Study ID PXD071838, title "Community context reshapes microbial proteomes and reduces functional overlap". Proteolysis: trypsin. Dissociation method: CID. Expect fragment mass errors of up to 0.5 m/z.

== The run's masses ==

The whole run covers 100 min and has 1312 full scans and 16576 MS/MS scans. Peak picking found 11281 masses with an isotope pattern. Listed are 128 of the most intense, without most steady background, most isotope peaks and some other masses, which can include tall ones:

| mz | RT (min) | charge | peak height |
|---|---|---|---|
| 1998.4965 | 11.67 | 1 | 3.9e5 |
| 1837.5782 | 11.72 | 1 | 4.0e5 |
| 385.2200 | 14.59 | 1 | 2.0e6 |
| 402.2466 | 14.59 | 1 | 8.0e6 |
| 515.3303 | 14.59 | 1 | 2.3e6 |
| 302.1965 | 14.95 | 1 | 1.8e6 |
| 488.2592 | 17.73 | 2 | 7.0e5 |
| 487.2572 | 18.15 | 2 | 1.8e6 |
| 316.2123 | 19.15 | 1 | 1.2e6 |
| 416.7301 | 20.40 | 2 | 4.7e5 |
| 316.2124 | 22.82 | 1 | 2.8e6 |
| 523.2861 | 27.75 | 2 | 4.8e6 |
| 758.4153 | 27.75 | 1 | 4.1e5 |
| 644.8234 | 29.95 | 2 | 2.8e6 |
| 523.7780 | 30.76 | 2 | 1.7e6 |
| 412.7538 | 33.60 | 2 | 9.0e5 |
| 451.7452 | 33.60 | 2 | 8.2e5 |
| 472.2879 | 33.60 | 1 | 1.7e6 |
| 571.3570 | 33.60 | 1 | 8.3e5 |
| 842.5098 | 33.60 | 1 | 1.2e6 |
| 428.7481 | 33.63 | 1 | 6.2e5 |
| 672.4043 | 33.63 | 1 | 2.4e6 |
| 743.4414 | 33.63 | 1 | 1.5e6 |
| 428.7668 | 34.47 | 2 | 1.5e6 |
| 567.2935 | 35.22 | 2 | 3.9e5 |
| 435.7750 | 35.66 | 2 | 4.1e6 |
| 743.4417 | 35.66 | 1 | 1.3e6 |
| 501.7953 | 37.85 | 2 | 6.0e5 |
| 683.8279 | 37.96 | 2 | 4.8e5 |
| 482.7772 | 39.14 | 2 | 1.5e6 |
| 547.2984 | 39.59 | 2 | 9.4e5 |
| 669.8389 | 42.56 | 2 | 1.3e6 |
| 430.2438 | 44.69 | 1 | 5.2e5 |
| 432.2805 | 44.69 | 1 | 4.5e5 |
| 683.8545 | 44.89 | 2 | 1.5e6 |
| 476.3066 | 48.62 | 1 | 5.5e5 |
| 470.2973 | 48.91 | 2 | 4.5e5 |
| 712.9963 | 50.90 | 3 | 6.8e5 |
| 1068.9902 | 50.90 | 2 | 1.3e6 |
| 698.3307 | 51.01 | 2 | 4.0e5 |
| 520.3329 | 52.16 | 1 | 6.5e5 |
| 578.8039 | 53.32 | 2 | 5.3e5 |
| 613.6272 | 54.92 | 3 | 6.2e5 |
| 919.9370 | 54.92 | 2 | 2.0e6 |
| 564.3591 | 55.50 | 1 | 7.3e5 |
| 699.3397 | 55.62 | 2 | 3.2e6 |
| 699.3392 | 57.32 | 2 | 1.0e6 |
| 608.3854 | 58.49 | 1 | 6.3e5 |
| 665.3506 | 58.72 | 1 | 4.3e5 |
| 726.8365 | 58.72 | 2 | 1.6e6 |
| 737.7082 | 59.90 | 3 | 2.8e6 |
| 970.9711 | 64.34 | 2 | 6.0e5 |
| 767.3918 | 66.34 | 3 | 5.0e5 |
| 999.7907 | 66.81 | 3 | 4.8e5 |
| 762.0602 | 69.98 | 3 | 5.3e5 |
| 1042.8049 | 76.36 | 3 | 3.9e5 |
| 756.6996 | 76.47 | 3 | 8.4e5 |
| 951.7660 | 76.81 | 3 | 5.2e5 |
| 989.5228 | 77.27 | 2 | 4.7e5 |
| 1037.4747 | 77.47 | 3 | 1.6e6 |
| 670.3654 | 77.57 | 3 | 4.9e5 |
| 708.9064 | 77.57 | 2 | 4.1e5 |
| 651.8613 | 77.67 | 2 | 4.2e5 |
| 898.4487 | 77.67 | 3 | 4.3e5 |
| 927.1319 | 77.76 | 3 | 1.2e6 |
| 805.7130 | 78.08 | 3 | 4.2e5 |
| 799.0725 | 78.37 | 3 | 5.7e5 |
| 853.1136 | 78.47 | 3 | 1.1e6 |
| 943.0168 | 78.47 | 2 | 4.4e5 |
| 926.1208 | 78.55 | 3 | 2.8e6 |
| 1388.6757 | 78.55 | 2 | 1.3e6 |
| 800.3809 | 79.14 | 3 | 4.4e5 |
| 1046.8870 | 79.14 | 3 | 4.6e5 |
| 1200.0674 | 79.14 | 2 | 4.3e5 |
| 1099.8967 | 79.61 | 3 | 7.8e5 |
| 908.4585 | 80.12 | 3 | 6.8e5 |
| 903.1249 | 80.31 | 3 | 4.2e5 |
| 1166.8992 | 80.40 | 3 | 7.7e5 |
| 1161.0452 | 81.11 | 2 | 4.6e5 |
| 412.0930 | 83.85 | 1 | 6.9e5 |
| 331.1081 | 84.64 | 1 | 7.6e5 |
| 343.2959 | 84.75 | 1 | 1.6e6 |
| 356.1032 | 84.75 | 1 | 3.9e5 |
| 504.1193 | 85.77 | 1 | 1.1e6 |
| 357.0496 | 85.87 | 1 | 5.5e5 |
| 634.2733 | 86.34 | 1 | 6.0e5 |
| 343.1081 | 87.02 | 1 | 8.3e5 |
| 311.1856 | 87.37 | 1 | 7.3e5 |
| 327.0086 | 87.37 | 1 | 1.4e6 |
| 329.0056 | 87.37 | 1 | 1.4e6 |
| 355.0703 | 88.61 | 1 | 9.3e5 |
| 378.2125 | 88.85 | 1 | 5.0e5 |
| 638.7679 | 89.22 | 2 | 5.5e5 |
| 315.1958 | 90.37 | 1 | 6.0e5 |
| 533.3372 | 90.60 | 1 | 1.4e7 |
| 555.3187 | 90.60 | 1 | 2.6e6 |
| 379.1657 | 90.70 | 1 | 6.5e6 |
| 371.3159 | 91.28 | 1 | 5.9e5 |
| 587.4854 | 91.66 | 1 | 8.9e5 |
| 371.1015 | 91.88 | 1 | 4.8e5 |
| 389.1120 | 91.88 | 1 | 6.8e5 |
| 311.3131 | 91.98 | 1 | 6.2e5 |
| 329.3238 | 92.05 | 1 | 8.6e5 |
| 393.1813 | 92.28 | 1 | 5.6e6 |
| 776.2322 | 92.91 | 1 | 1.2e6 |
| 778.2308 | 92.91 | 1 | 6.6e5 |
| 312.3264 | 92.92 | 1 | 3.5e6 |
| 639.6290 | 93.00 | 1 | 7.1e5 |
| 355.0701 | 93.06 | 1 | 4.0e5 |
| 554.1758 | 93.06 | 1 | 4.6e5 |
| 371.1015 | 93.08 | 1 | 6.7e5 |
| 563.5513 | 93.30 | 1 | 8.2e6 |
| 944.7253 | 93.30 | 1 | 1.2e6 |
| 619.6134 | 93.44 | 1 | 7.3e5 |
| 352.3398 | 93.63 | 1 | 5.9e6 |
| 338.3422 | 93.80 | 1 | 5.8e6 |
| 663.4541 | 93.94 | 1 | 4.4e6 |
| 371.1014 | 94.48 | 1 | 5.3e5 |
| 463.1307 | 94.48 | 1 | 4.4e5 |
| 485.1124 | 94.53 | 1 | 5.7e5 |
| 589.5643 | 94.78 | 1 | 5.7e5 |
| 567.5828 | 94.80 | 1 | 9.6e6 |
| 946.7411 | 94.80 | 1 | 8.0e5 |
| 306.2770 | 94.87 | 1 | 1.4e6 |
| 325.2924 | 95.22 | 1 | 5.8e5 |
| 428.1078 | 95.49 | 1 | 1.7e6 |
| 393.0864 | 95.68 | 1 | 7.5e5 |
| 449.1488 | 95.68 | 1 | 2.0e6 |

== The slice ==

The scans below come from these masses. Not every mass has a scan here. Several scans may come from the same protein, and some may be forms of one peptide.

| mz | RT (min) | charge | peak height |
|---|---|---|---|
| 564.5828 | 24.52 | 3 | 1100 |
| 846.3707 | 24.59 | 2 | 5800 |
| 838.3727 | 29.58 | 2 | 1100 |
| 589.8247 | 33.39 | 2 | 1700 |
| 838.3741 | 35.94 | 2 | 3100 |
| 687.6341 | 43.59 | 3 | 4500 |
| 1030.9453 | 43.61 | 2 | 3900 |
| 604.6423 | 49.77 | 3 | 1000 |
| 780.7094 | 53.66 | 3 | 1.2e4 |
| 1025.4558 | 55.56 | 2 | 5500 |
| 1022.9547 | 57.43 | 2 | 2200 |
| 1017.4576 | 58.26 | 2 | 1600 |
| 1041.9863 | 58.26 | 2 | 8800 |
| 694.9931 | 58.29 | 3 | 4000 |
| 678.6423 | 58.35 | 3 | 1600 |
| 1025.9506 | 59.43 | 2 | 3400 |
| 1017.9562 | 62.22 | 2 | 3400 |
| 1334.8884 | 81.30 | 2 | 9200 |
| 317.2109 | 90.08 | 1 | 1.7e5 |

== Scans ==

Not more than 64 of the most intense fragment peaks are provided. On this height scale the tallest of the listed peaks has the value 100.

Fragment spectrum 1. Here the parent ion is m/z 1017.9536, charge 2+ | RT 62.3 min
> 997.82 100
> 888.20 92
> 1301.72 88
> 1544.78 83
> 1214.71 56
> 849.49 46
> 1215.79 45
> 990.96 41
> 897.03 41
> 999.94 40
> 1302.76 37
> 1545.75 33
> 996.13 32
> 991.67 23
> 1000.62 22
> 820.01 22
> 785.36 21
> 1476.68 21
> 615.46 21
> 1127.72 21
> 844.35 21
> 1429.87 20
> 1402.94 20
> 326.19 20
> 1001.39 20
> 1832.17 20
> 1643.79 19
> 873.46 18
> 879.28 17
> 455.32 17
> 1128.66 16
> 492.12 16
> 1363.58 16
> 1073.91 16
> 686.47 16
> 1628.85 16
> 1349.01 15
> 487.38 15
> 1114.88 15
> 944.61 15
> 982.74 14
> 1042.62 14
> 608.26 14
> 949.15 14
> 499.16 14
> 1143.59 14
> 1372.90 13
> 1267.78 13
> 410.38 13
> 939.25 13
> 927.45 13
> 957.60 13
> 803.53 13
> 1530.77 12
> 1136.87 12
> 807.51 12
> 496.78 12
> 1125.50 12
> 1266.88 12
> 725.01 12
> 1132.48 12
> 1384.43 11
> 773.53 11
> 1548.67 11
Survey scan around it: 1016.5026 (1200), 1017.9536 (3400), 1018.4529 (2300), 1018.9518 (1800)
Top candidate: EMTEN[Deamidated]GASSDYYAQLLNK
Estimated probability: 0.95
Source protein: YidC/Oxa1 family membrane protein insertase (SAMN02745229_03285, A0A1M6C5X2, Butyrivibrio fibrisolvens)
Ions assigned:
m/z 487.38: y4
m/z 615.46: y5
m/z 686.47: y6
m/z 849.49: y7
m/z 1127.72: y9
m/z 1214.71: y10
m/z 1301.72: y11
m/z 1429.87: y13
m/z 1544.78: y14
m/z 888.20: y16 2+
m/z 1548.67: b14
m/z 944.61: y17-H2O 2+
m/z 1643.79: b15-H2O
m/z 1128.66: y9 isotope
m/z 1215.79: y10 isotope
m/z 1302.76: y11 isotope
m/z 1545.75: y14 isotope

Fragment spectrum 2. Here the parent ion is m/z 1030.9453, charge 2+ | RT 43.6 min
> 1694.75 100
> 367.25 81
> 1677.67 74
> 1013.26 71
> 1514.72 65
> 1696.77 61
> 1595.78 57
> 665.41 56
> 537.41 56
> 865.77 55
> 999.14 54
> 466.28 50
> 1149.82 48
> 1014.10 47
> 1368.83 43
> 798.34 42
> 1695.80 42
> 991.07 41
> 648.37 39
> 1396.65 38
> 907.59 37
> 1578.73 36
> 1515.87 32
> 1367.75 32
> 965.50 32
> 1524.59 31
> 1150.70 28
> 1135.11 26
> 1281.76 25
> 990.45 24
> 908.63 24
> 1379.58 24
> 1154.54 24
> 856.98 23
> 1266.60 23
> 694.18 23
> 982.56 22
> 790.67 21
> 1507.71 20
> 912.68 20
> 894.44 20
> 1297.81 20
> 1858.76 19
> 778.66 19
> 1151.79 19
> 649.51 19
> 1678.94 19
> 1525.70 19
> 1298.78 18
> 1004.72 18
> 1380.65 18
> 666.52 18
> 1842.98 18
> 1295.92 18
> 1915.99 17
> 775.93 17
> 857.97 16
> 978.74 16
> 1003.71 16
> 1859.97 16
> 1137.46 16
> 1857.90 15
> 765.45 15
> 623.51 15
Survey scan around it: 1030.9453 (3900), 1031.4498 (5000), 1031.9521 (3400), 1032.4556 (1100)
Top candidate: DTDSQM[Oxidation]AM[Oxidation]NQEIQAVYGK
Estimated probability: 0.99
Source protein: YidC/Oxa1 family membrane protein insertase (SAMN02745229_03285, A0A1M6C5X2, Butyrivibrio fibrisolvens)
Ions assigned:
m/z 367.25: y3
m/z 466.28: y4
m/z 537.41: y5
m/z 665.41: y6
m/z 778.66: y7
m/z 907.59: y8
m/z 1149.82: y10
m/z 1367.75: y12
m/z 1514.72: y13
m/z 865.77: y15 2+
m/z 694.18: b6
m/z 765.45: b7
m/z 1154.54: b10
m/z 1396.65: b12
m/z 1524.59: b13
m/z 1595.78: b14
m/z 1694.75: b15
m/z 1857.90: b16
m/z 894.44: b8-H2O
m/z 1137.46: b10-NH3
m/z 1266.60: b11-NH3
m/z 1379.58: b12-NH3
m/z 1507.71: b13-NH3
m/z 1578.73: b14-NH3
m/z 666.52: y6 isotope
m/z 908.63: y8 isotope
m/z 1150.70: y10 isotope
m/z 1380.65: b12-NH3 isotope
m/z 1515.87: y13 isotope
m/z 1525.70: b13 isotope
m/z 1695.80: b15 isotope
m/z 1858.76: b16 isotope

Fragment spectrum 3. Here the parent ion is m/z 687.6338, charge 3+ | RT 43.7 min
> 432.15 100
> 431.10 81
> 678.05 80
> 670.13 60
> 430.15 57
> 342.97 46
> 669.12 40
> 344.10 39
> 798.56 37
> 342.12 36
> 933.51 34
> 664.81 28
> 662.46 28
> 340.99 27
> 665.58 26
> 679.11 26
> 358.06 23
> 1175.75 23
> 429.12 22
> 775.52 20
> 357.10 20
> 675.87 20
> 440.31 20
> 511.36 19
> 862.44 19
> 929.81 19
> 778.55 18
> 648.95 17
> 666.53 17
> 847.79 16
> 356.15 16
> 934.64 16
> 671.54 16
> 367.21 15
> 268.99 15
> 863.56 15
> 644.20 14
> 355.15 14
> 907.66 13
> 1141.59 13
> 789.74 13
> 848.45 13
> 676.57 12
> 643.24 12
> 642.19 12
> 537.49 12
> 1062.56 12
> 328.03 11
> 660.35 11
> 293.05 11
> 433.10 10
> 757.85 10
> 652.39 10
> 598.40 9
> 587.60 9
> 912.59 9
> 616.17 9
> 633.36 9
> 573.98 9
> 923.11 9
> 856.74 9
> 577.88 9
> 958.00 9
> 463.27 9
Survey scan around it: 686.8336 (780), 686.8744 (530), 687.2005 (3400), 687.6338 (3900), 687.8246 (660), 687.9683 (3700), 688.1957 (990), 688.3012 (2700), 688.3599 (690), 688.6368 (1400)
Same neutral mass as scan 2, in a different charge state and at about the same time. Recurring here: that scan's y3, y5, y7 and y8.
Top candidate: DTDSQM[Oxidation]AM[Oxidation]NQEIQAVYGK
Estimated probability: 0.90
Source protein: YidC/Oxa1 family membrane protein insertase (SAMN02745229_03285, A0A1M6C5X2, Butyrivibrio fibrisolvens)
Ions assigned:
m/z 367.21: y3
m/z 537.49: y5
m/z 778.55: y7
m/z 907.66: y8
m/z 648.95: y11 2+
m/z 757.85: y13 2+
m/z 923.11: y16 2+
m/z 577.88: b10 2+
m/z 642.19: b11 2+
m/z 798.56: b14 2+
m/z 847.79: b15 2+
m/z 958.00: b17 2+
m/z 633.36: b11-H2O 2+

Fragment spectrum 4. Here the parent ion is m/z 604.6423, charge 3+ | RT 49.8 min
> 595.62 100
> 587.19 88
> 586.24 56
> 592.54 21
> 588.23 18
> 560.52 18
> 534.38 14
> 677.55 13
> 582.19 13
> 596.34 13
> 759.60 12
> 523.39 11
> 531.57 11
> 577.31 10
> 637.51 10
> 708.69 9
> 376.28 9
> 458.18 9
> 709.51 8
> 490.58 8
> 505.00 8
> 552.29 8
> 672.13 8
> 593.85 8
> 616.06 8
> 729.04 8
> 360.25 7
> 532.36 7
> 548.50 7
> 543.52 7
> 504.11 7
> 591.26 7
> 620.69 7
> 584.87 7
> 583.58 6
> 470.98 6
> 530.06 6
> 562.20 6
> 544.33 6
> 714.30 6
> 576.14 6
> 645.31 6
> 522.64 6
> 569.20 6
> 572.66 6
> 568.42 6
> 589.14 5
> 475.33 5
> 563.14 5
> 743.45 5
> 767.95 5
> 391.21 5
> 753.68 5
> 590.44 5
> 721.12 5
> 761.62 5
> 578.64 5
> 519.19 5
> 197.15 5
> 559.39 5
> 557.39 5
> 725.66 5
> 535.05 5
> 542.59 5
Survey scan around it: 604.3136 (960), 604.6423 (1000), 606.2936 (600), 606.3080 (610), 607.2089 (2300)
Top candidate: KDLTPGLTNYANFSNR as its M+1 isotope
Estimated probability: 0.95
Source protein: YidC/Oxa1 family membrane protein insertase (SAMN02745229_03285, A0A1M6C5X2, Butyrivibrio fibrisolvens)
Ions assigned:
m/z 376.28: y3
m/z 523.39: y4
m/z 637.51: y5
m/z 677.55: y12 2+
m/z 458.18: b4
m/z 725.66: b7
m/z 552.29: b10 2+
m/z 708.69: y6 or b7-NH3

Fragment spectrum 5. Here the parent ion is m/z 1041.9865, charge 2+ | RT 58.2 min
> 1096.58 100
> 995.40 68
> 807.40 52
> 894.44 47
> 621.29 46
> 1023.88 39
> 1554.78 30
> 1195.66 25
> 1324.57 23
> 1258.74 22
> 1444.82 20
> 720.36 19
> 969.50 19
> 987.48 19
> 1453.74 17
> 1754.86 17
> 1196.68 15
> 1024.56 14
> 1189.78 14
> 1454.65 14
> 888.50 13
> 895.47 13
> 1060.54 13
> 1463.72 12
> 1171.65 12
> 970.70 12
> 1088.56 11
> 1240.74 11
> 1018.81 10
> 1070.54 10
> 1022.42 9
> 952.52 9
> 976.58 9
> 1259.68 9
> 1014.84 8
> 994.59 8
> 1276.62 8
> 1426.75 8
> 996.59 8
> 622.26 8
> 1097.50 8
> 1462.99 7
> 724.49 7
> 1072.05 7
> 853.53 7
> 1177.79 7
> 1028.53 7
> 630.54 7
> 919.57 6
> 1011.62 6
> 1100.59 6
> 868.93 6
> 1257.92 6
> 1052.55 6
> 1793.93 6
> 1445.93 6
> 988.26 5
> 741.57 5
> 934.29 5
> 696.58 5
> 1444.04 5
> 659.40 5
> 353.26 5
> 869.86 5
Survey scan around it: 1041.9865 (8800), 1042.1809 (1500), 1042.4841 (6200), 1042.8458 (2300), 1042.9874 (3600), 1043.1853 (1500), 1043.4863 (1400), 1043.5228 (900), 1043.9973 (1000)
Top candidate: NLTSLTEEVTTSSVSEDDR
Estimated probability: 0.99
Source protein: YidC/Oxa1 family membrane protein insertase (SAMN02745229_03285, A0A1M6C5X2, Butyrivibrio fibrisolvens)
Ions assigned:
m/z 621.29: y5
m/z 720.36: y6
m/z 807.40: y7
m/z 894.44: y8
m/z 995.40: y9
m/z 1096.58: y10
m/z 1195.66: y11
m/z 1324.57: y12
m/z 1453.74: y13
m/z 1554.78: y14
m/z 1754.86: y16
m/z 630.54: b6
m/z 888.50: b8
m/z 987.48: b9
m/z 1088.56: b10
m/z 1189.78: b11
m/z 1276.62: b12
m/z 1793.93: b17
m/z 868.93: y16-H2O 2+
m/z 919.57: y17-H2O 2+
m/z 741.57: b7-H2O
m/z 969.50: b9-H2O
m/z 1070.54: b10-H2O
m/z 1171.65: b11-H2O
m/z 1258.74: b12-H2O
m/z 1444.82: b14-H2O
m/z 622.26: y5 isotope
m/z 895.47: y8 isotope
m/z 996.59: y9 isotope
m/z 1097.50: y10 isotope
m/z 1196.68: y11 isotope
m/z 1445.93: b14-H2O isotope
m/z 1454.65: y13 isotope

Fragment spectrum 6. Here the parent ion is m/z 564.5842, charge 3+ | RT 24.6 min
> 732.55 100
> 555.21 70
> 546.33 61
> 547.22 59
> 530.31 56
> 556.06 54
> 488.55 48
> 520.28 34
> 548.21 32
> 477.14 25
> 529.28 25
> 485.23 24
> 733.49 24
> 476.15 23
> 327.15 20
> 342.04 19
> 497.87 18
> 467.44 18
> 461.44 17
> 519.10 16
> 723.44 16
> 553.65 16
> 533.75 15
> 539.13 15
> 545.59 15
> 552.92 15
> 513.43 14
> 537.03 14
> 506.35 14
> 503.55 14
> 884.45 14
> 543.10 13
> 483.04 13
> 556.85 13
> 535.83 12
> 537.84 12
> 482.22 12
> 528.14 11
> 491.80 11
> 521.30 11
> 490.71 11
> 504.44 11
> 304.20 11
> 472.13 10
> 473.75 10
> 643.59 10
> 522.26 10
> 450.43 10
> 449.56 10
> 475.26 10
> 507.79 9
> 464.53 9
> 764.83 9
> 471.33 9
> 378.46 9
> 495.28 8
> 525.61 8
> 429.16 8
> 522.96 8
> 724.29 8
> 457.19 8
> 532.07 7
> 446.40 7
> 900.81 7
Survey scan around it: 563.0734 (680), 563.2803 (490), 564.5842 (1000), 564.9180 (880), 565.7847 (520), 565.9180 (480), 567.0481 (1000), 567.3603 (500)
Top candidate: LDPNDPAAQM[Oxidation]QNSM[Oxidation]K
Estimated probability: 0.90
Source protein: YidC/Oxa1 family membrane protein insertase (SAMN02745229_03285, A0A1M6C5X2, Butyrivibrio fibrisolvens)
Ions assigned:
m/z 495.28: y4
m/z 485.23: y8 2+
m/z 732.55: y13 2+
m/z 555.21: b5
m/z 723.44: b7 or y13-H2O 2+

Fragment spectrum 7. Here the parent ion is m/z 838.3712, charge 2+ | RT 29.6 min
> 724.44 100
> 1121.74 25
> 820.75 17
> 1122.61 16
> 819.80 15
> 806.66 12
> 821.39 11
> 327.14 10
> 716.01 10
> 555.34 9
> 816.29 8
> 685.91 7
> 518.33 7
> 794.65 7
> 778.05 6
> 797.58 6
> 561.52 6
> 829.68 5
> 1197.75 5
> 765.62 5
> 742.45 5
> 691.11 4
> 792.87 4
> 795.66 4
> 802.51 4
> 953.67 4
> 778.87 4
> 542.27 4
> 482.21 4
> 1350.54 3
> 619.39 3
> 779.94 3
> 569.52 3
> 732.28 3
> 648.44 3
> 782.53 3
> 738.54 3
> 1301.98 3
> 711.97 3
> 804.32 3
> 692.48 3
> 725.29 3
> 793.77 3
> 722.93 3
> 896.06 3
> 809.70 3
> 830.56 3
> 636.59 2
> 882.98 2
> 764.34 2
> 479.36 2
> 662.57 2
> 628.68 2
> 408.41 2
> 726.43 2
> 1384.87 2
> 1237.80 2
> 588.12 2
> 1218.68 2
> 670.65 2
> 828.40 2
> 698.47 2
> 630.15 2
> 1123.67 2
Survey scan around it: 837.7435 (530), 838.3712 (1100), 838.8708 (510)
Against scan 6, this peptide measures about 16.00 Da lighter. Shared peaks include that scan's b5. Moved by the same mass, divided by the ion's charge: scan 6's y4 to 479.36, y13 2+ to 724.44.
Top candidate: LDPNDPAAQM[Oxidation]QNSMK
Estimated probability: 0.75
Source protein: YidC/Oxa1 family membrane protein insertase (SAMN02745229_03285, A0A1M6C5X2, Butyrivibrio fibrisolvens), if the peptide is right
Ions assigned:
m/z 479.36: y4
m/z 953.67: y8
m/z 1121.74: y10
m/z 724.44: y13 2+
m/z 555.34: b5
m/z 794.65: b8
m/z 1197.75: b11
m/z 1218.68: y11-H2O
m/z 795.66: b8 isotope
m/z 1122.61: y10 isotope

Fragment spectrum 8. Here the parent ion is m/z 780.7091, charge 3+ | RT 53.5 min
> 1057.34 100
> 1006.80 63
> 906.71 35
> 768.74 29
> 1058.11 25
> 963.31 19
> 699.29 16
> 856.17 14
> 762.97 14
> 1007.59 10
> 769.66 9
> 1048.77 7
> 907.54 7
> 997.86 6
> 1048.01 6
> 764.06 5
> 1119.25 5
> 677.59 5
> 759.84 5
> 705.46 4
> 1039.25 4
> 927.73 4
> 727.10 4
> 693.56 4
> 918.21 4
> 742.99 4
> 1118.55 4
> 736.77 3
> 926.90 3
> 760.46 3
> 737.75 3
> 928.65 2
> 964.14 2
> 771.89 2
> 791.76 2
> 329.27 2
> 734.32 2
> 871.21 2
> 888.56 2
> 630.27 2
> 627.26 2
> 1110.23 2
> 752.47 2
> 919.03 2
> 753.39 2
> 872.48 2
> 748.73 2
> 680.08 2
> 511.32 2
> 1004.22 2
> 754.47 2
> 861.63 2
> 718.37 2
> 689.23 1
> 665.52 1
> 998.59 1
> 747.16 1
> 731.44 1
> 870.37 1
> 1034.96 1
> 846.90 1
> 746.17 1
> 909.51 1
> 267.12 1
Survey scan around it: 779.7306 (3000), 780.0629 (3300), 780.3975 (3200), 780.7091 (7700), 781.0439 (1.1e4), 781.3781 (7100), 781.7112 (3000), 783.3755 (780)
Top candidate: NLTSLTEEVTTSSVSEDDRTR
Estimated probability: 0.99
Source protein: YidC/Oxa1 family membrane protein insertase (SAMN02745229_03285, A0A1M6C5X2, Butyrivibrio fibrisolvens)
Ions assigned:
m/z 677.59: y12 2+
m/z 727.10: y13 2+
m/z 856.17: y15 2+
m/z 906.71: y16 2+
m/z 963.31: y17 2+
m/z 1006.80: y18 2+
m/z 1057.34: y19 2+
m/z 329.27: b3
m/z 1048.01: y19-H2O 2+

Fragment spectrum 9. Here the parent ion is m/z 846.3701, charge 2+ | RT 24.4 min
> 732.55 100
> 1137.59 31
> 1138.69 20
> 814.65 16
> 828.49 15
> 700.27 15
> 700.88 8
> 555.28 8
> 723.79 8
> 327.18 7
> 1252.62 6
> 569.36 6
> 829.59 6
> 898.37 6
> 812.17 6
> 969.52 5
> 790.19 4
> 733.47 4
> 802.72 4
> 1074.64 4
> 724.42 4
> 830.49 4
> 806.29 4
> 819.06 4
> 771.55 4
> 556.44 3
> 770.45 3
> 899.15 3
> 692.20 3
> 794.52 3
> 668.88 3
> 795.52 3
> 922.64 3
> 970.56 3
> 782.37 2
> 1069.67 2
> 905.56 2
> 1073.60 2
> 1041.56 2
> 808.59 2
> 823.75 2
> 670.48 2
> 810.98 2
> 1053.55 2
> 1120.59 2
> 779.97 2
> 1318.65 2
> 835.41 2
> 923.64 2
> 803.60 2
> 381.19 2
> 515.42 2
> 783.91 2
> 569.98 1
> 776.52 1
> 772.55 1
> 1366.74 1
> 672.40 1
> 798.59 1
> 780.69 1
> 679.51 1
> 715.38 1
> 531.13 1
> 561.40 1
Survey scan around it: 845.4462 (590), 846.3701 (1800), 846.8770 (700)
Top candidate: LDPNDPAAQM[Oxidation]QNSM[Oxidation]K
Estimated probability: 0.99
Source protein: YidC/Oxa1 family membrane protein insertase (SAMN02745229_03285, A0A1M6C5X2, Butyrivibrio fibrisolvens)
Ions assigned:
m/z 770.45: y6
m/z 898.37: y7
m/z 969.52: y8
m/z 1137.59: y10
m/z 569.36: y10 2+
m/z 1252.62: y11
m/z 732.55: y13 2+
m/z 555.28: b5
m/z 794.52: b8
m/z 922.64: b9
m/z 1069.67: b10
m/z 905.56: b9-NH3
m/z 1041.56: a10
m/z 723.79: y13-H2O 2+ or y13-NH3 2+
m/z 556.44: b5 isotope
m/z 923.64: b9 isotope
m/z 970.56: y8 isotope
m/z 1138.69: y10 isotope

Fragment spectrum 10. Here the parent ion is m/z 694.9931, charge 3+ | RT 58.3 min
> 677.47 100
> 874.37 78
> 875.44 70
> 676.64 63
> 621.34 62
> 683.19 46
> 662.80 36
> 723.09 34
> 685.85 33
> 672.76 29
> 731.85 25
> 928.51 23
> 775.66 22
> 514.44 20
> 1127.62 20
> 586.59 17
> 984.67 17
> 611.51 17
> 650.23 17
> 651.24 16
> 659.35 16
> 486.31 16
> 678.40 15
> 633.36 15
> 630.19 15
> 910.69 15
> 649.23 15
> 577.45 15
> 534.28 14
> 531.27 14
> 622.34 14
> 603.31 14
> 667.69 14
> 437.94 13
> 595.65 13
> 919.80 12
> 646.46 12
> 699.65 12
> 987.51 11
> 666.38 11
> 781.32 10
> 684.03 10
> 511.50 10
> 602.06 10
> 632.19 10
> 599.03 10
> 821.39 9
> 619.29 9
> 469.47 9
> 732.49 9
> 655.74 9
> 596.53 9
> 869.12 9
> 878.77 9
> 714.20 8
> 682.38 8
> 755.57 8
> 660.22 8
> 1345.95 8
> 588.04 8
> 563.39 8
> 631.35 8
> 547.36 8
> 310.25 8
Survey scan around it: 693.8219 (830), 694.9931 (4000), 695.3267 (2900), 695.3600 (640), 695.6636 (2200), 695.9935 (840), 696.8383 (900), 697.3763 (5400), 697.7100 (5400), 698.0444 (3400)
Top candidate: NLTSLTEEVTTSSVSEDDR
Estimated probability: 0.90
Source protein: YidC/Oxa1 family membrane protein insertase (SAMN02745229_03285, A0A1M6C5X2, Butyrivibrio fibrisolvens)
Ions assigned:
m/z 534.28: y4
m/z 621.34: y5
m/z 662.80: y12 2+
m/z 928.51: y17 2+
m/z 987.51: b9
m/z 595.65: b11 2+
m/z 682.38: b13 2+
m/z 731.85: b14 2+
m/z 775.66: b15 2+
m/z 603.31: y5-H2O
m/z 723.09: b14-H2O 2+
m/z 622.34: y5 isotope

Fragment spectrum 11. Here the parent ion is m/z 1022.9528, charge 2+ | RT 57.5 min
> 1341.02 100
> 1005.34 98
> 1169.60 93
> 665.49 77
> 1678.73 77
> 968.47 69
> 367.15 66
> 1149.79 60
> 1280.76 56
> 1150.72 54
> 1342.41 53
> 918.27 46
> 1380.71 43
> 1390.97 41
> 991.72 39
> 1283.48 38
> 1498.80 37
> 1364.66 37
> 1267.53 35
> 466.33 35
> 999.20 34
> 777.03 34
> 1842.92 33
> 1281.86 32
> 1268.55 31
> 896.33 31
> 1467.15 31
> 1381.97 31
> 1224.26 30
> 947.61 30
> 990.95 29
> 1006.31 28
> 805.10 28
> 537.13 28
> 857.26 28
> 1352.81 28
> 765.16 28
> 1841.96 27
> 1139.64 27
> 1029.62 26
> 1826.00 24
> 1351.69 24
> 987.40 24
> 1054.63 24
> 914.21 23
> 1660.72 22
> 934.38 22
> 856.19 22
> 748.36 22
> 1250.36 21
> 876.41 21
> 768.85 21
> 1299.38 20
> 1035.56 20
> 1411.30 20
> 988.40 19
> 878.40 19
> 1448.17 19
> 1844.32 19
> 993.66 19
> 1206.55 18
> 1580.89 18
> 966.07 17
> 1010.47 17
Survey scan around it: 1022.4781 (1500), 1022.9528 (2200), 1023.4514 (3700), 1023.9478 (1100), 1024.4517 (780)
Against scan 2, this peptide measures about 15.98 Da lighter. The peaks in common include scan 2's y3, y4, y6 and y10. Moved by the same mass: scan 2's b12 to 1380.71, b15 to 1678.73, b16 to 1841.96, y12 to 1351.69, y13 to 1498.80.
Top candidate: DTDSQM[Oxidation]AMNQEIQAVYGK
Estimated probability: 0.99
Source protein: YidC/Oxa1 family membrane protein insertase (SAMN02745229_03285, A0A1M6C5X2, Butyrivibrio fibrisolvens)
Ions assigned:
m/z 367.15: y3
m/z 466.33: y4
m/z 665.49: y6
m/z 1035.56: y9
m/z 1149.79: y10
m/z 1280.76: y11
m/z 1351.69: y12
m/z 1498.80: y13
m/z 896.33: b8
m/z 1010.47: b9
m/z 1267.53: b11
m/z 1380.71: b12
m/z 1678.73: b15
m/z 1841.96: b16
m/z 805.10: y14-H2O 2+
m/z 748.36: b7-NH3
m/z 878.40: b8-H2O
m/z 1660.72: b15-H2O
m/z 1150.72: y10 isotope
m/z 1268.55: b11 isotope
m/z 1281.86: y11 isotope
m/z 1842.92: b16 isotope

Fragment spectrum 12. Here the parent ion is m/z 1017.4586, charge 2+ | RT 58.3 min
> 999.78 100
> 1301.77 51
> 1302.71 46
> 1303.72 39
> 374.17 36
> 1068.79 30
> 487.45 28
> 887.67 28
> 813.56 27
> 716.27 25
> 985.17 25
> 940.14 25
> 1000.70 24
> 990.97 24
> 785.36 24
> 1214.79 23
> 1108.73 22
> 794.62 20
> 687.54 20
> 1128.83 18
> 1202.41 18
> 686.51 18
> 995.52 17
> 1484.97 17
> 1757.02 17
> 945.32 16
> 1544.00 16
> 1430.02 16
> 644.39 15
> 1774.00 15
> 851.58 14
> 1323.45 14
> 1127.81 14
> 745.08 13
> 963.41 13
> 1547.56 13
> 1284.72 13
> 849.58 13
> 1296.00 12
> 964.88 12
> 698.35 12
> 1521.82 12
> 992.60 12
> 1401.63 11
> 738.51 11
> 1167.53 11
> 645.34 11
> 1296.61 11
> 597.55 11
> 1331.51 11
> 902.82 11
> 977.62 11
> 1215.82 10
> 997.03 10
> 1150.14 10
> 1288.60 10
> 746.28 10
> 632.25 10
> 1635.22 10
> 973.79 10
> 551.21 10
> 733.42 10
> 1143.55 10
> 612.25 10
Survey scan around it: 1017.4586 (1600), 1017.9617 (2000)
Relative to scan 1, the neutral mass is about 0.99 Da lighter. The peaks in common include that scan's y4, y6, y7, y9, y10 and y11.
Top candidate: EMTENGASSDYYAQLLNK
Estimated probability: 0.99
Source protein: YidC/Oxa1 family membrane protein insertase (SAMN02745229_03285, A0A1M6C5X2, Butyrivibrio fibrisolvens)
Ions assigned:
m/z 374.17: y3
m/z 487.45: y4
m/z 686.51: y6
m/z 849.58: y7
m/z 1127.81: y9
m/z 1214.79: y10
m/z 1301.77: y11
m/z 1774.00: y16
m/z 887.67: y16 2+
m/z 733.42: b7
m/z 1547.56: b14
m/z 597.55: y5-H2O
m/z 1284.72: y11-NH3
m/z 644.39: b6-H2O
m/z 716.27: b7-NH3
m/z 1167.53: b11-H2O
m/z 1331.51: b12-NH3
m/z 1401.63: b13-H2O
m/z 1215.82: y10 isotope
m/z 1302.71: y11 isotope

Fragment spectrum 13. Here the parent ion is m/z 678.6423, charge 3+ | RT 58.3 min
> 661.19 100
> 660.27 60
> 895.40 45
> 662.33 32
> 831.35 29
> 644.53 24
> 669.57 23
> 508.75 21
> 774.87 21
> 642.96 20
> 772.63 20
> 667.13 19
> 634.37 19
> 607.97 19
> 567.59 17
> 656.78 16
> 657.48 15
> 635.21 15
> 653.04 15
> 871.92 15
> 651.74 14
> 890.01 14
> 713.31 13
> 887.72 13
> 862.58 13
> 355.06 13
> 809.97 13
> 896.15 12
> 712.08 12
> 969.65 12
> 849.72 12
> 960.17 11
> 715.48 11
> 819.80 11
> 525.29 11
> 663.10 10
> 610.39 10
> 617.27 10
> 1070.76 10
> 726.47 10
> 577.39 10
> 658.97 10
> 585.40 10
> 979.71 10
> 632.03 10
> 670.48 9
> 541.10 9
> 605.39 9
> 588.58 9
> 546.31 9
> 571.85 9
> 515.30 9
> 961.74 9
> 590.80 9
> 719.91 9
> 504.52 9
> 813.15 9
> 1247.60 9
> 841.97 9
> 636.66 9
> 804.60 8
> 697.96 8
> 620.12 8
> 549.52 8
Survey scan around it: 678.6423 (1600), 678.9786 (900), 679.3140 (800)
Top candidate: EMTENGASSDYYAQLLNK
Estimated probability: 0.90
Source protein: YidC/Oxa1 family membrane protein insertase (SAMN02745229_03285, A0A1M6C5X2, Butyrivibrio fibrisolvens)
Ions assigned:
m/z 607.97: y10 2+
m/z 715.48: y13 2+
m/z 772.63: y14 2+
m/z 605.39: b5
m/z 887.72: y16 2+ or b16 2+

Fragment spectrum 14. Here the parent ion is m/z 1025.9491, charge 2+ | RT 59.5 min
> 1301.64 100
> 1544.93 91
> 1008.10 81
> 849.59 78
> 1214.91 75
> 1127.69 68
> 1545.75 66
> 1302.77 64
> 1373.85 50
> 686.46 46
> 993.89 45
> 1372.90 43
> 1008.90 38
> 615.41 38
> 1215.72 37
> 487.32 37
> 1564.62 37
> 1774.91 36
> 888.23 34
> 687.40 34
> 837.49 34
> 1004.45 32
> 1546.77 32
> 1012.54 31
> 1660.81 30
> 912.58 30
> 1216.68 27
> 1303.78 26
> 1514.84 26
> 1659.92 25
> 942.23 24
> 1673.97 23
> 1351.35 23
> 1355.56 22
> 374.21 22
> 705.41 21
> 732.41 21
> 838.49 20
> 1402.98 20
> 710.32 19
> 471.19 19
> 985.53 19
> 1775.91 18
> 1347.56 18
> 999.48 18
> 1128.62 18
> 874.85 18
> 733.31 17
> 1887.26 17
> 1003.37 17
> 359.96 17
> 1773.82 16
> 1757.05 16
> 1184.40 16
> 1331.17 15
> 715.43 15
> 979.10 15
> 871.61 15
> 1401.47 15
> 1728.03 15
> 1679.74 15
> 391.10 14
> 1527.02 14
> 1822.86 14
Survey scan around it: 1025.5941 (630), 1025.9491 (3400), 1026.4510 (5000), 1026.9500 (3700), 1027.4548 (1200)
Relative to scan 1, the neutral mass is about 15.99 Da heavier. Recurring here: that scan's y5, y6, y7, y9, y10, y11, y14 and y16 2+. Shifted by that mass: scan 1's b14 to 1564.62.
Top candidate: EM[Oxidation]TEN[Deamidated]GASSDYYAQLLNK
Estimated probability: 0.95
Source protein: YidC/Oxa1 family membrane protein insertase (SAMN02745229_03285, A0A1M6C5X2, Butyrivibrio fibrisolvens)
Ions assigned:
m/z 374.21: y3
m/z 487.32: y4
m/z 615.41: y5
m/z 686.46: y6
m/z 849.59: y7
m/z 1012.54: y8
m/z 1127.69: y9
m/z 1214.91: y10
m/z 1301.64: y11
m/z 1372.90: y12
m/z 715.43: y13 2+
m/z 1544.93: y14
m/z 1673.97: y15
m/z 1774.91: y16
m/z 888.23: y16 2+
m/z 1564.62: b14
m/z 732.41: b7-H2O
m/z 1184.40: b11-H2O
m/z 1347.56: b12-H2O
m/z 1660.81: b15-NH3
m/z 1773.82: b16-NH3
m/z 837.49: b8 or y15 2+
m/z 1128.62: y9 isotope
m/z 1215.72: y10 isotope
m/z 1302.77: y11 isotope
m/z 1545.75: y14 isotope
m/z 1775.91: y16 isotope

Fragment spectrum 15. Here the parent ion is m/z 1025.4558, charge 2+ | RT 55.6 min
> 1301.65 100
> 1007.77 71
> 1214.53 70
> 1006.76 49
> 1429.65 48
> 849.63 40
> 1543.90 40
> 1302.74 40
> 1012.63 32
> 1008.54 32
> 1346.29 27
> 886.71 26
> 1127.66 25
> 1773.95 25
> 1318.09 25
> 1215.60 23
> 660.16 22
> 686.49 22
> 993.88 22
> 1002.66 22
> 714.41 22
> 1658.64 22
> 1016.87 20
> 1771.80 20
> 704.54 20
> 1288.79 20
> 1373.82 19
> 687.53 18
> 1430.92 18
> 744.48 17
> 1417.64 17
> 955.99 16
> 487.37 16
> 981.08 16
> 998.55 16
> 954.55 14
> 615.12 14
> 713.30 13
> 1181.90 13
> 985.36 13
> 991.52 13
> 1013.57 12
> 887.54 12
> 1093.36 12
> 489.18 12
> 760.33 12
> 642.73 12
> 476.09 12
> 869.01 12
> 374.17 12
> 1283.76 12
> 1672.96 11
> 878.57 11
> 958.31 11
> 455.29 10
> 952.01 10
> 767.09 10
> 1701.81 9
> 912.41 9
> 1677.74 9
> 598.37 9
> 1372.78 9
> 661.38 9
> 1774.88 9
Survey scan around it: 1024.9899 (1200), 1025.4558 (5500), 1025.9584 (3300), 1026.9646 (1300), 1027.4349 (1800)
Against scan 14, the neutral mass is about 0.99 Da lighter. Shared peaks include that scan's y4, y6, y7, y8, y9, y10, y11 and y12.
Top candidate: EM[Oxidation]TENGASSDYYAQLLNK
Estimated probability: 0.99
Source protein: YidC/Oxa1 family membrane protein insertase (SAMN02745229_03285, A0A1M6C5X2, Butyrivibrio fibrisolvens)
Ions assigned:
m/z 374.17: y3
m/z 487.37: y4
m/z 686.49: y6
m/z 849.63: y7
m/z 1012.63: y8
m/z 1127.66: y9
m/z 1214.53: y10
m/z 1301.65: y11
m/z 1372.78: y12
m/z 1429.65: y13
m/z 1543.90: y14
m/z 1672.96: y15
m/z 1773.95: y16
m/z 598.37: y5-NH3
m/z 1283.76: y11-H2O
m/z 489.18: b4-H2O
m/z 660.16: b6-H2O
m/z 1417.64: b13-H2O
m/z 1658.64: b15-H2O
m/z 1771.80: b16-H2O
m/z 1016.87: prec-H2O 2+
m/z 1013.57: y8 isotope
m/z 1215.60: y10 isotope
m/z 1302.74: y11 isotope
m/z 1774.88: y16 isotope

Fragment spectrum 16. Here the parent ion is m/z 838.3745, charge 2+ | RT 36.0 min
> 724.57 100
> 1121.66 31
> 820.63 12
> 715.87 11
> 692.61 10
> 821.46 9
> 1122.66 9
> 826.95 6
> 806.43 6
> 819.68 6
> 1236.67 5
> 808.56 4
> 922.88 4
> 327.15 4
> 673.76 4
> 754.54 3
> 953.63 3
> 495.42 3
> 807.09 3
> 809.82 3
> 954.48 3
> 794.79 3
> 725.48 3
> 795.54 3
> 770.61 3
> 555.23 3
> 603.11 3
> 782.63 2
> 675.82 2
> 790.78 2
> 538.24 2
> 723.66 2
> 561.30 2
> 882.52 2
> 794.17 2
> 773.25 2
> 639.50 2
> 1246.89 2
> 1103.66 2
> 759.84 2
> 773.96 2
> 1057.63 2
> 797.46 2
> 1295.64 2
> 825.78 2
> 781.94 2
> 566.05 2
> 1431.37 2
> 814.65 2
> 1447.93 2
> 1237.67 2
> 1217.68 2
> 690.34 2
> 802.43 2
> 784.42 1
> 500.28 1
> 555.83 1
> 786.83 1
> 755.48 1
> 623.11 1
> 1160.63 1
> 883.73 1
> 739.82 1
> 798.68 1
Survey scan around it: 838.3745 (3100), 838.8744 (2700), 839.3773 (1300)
Relative to scan 9, the neutral mass is about 15.99 Da lighter. Shifted by that mass: scan 9's y6 to 754.54, y7 to 882.52, y8 to 953.63, y10 to 1121.66, y11 to 1236.67.
Top candidate: LDPNDPAAQMQNSM[Oxidation]K
Estimated probability: 0.95
Source protein: YidC/Oxa1 family membrane protein insertase (SAMN02745229_03285, A0A1M6C5X2, Butyrivibrio fibrisolvens)
Ions assigned:
m/z 495.42: y4
m/z 754.54: y6
m/z 882.52: y7
m/z 953.63: y8
m/z 1121.66: y10
m/z 1236.67: y11
m/z 724.57: y13 2+
m/z 755.48: y6 isotope
m/z 1122.66: y10 isotope
m/z 1237.67: y11 isotope

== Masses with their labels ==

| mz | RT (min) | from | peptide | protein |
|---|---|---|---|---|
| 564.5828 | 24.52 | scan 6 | LDPNDPAAQM[Oxidation]QNSM[Oxidation]K | YidC/Oxa1 family membrane protein insertase (A0A1M6C5X2) |
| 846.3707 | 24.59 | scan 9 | LDPNDPAAQM[Oxidation]QNSM[Oxidation]K | YidC/Oxa1 family membrane protein insertase (A0A1M6C5X2) |
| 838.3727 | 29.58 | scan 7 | LDPNDPAAQM[Oxidation]QNSMK (uncertain) | YidC/Oxa1 family membrane protein insertase (A0A1M6C5X2), if the peptide is right |
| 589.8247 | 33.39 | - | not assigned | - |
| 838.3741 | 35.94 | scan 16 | LDPNDPAAQMQNSM[Oxidation]K | YidC/Oxa1 family membrane protein insertase (A0A1M6C5X2) |
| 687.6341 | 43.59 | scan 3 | DTDSQM[Oxidation]AM[Oxidation]NQEIQAVYGK | YidC/Oxa1 family membrane protein insertase (A0A1M6C5X2) |
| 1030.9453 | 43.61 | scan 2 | DTDSQM[Oxidation]AM[Oxidation]NQEIQAVYGK | YidC/Oxa1 family membrane protein insertase (A0A1M6C5X2) |
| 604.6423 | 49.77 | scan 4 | KDLTPGLTNYANFSNR as its M+1 isotope | YidC/Oxa1 family membrane protein insertase (A0A1M6C5X2) |
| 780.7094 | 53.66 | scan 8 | NLTSLTEEVTTSSVSEDDRTR | YidC/Oxa1 family membrane protein insertase (A0A1M6C5X2) |
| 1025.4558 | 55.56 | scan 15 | EM[Oxidation]TENGASSDYYAQLLNK | YidC/Oxa1 family membrane protein insertase (A0A1M6C5X2) |
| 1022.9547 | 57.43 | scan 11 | DTDSQM[Oxidation]AMNQEIQAVYGK | YidC/Oxa1 family membrane protein insertase (A0A1M6C5X2) |
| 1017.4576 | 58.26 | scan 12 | EMTENGASSDYYAQLLNK | YidC/Oxa1 family membrane protein insertase (A0A1M6C5X2) |
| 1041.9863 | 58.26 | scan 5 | NLTSLTEEVTTSSVSEDDR | YidC/Oxa1 family membrane protein insertase (A0A1M6C5X2) |
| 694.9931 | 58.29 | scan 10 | NLTSLTEEVTTSSVSEDDR | YidC/Oxa1 family membrane protein insertase (A0A1M6C5X2) |
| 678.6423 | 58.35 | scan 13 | EMTENGASSDYYAQLLNK | YidC/Oxa1 family membrane protein insertase (A0A1M6C5X2) |
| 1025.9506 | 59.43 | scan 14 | EM[Oxidation]TEN[Deamidated]GASSDYYAQLLNK | YidC/Oxa1 family membrane protein insertase (A0A1M6C5X2) |
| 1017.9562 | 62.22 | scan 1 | EMTEN[Deamidated]GASSDYYAQLLNK | YidC/Oxa1 family membrane protein insertase (A0A1M6C5X2) |
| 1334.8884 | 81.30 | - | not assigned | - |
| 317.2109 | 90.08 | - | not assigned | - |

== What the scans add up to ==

- Scans 1, 2, 3, 4, 5, 6, 8, 9, 10, 11, 12, 13, 14, 15 and 16: 6 peptides of YidC/Oxa1 family membrane protein insertase (SAMN02745229_03285, A0A1M6C5X2, Butyrivibrio fibrisolvens). These scans cover residues 87-104, 178-195, 297-311 and 378-414 of its 447 residues. Scan 7 may belong here too.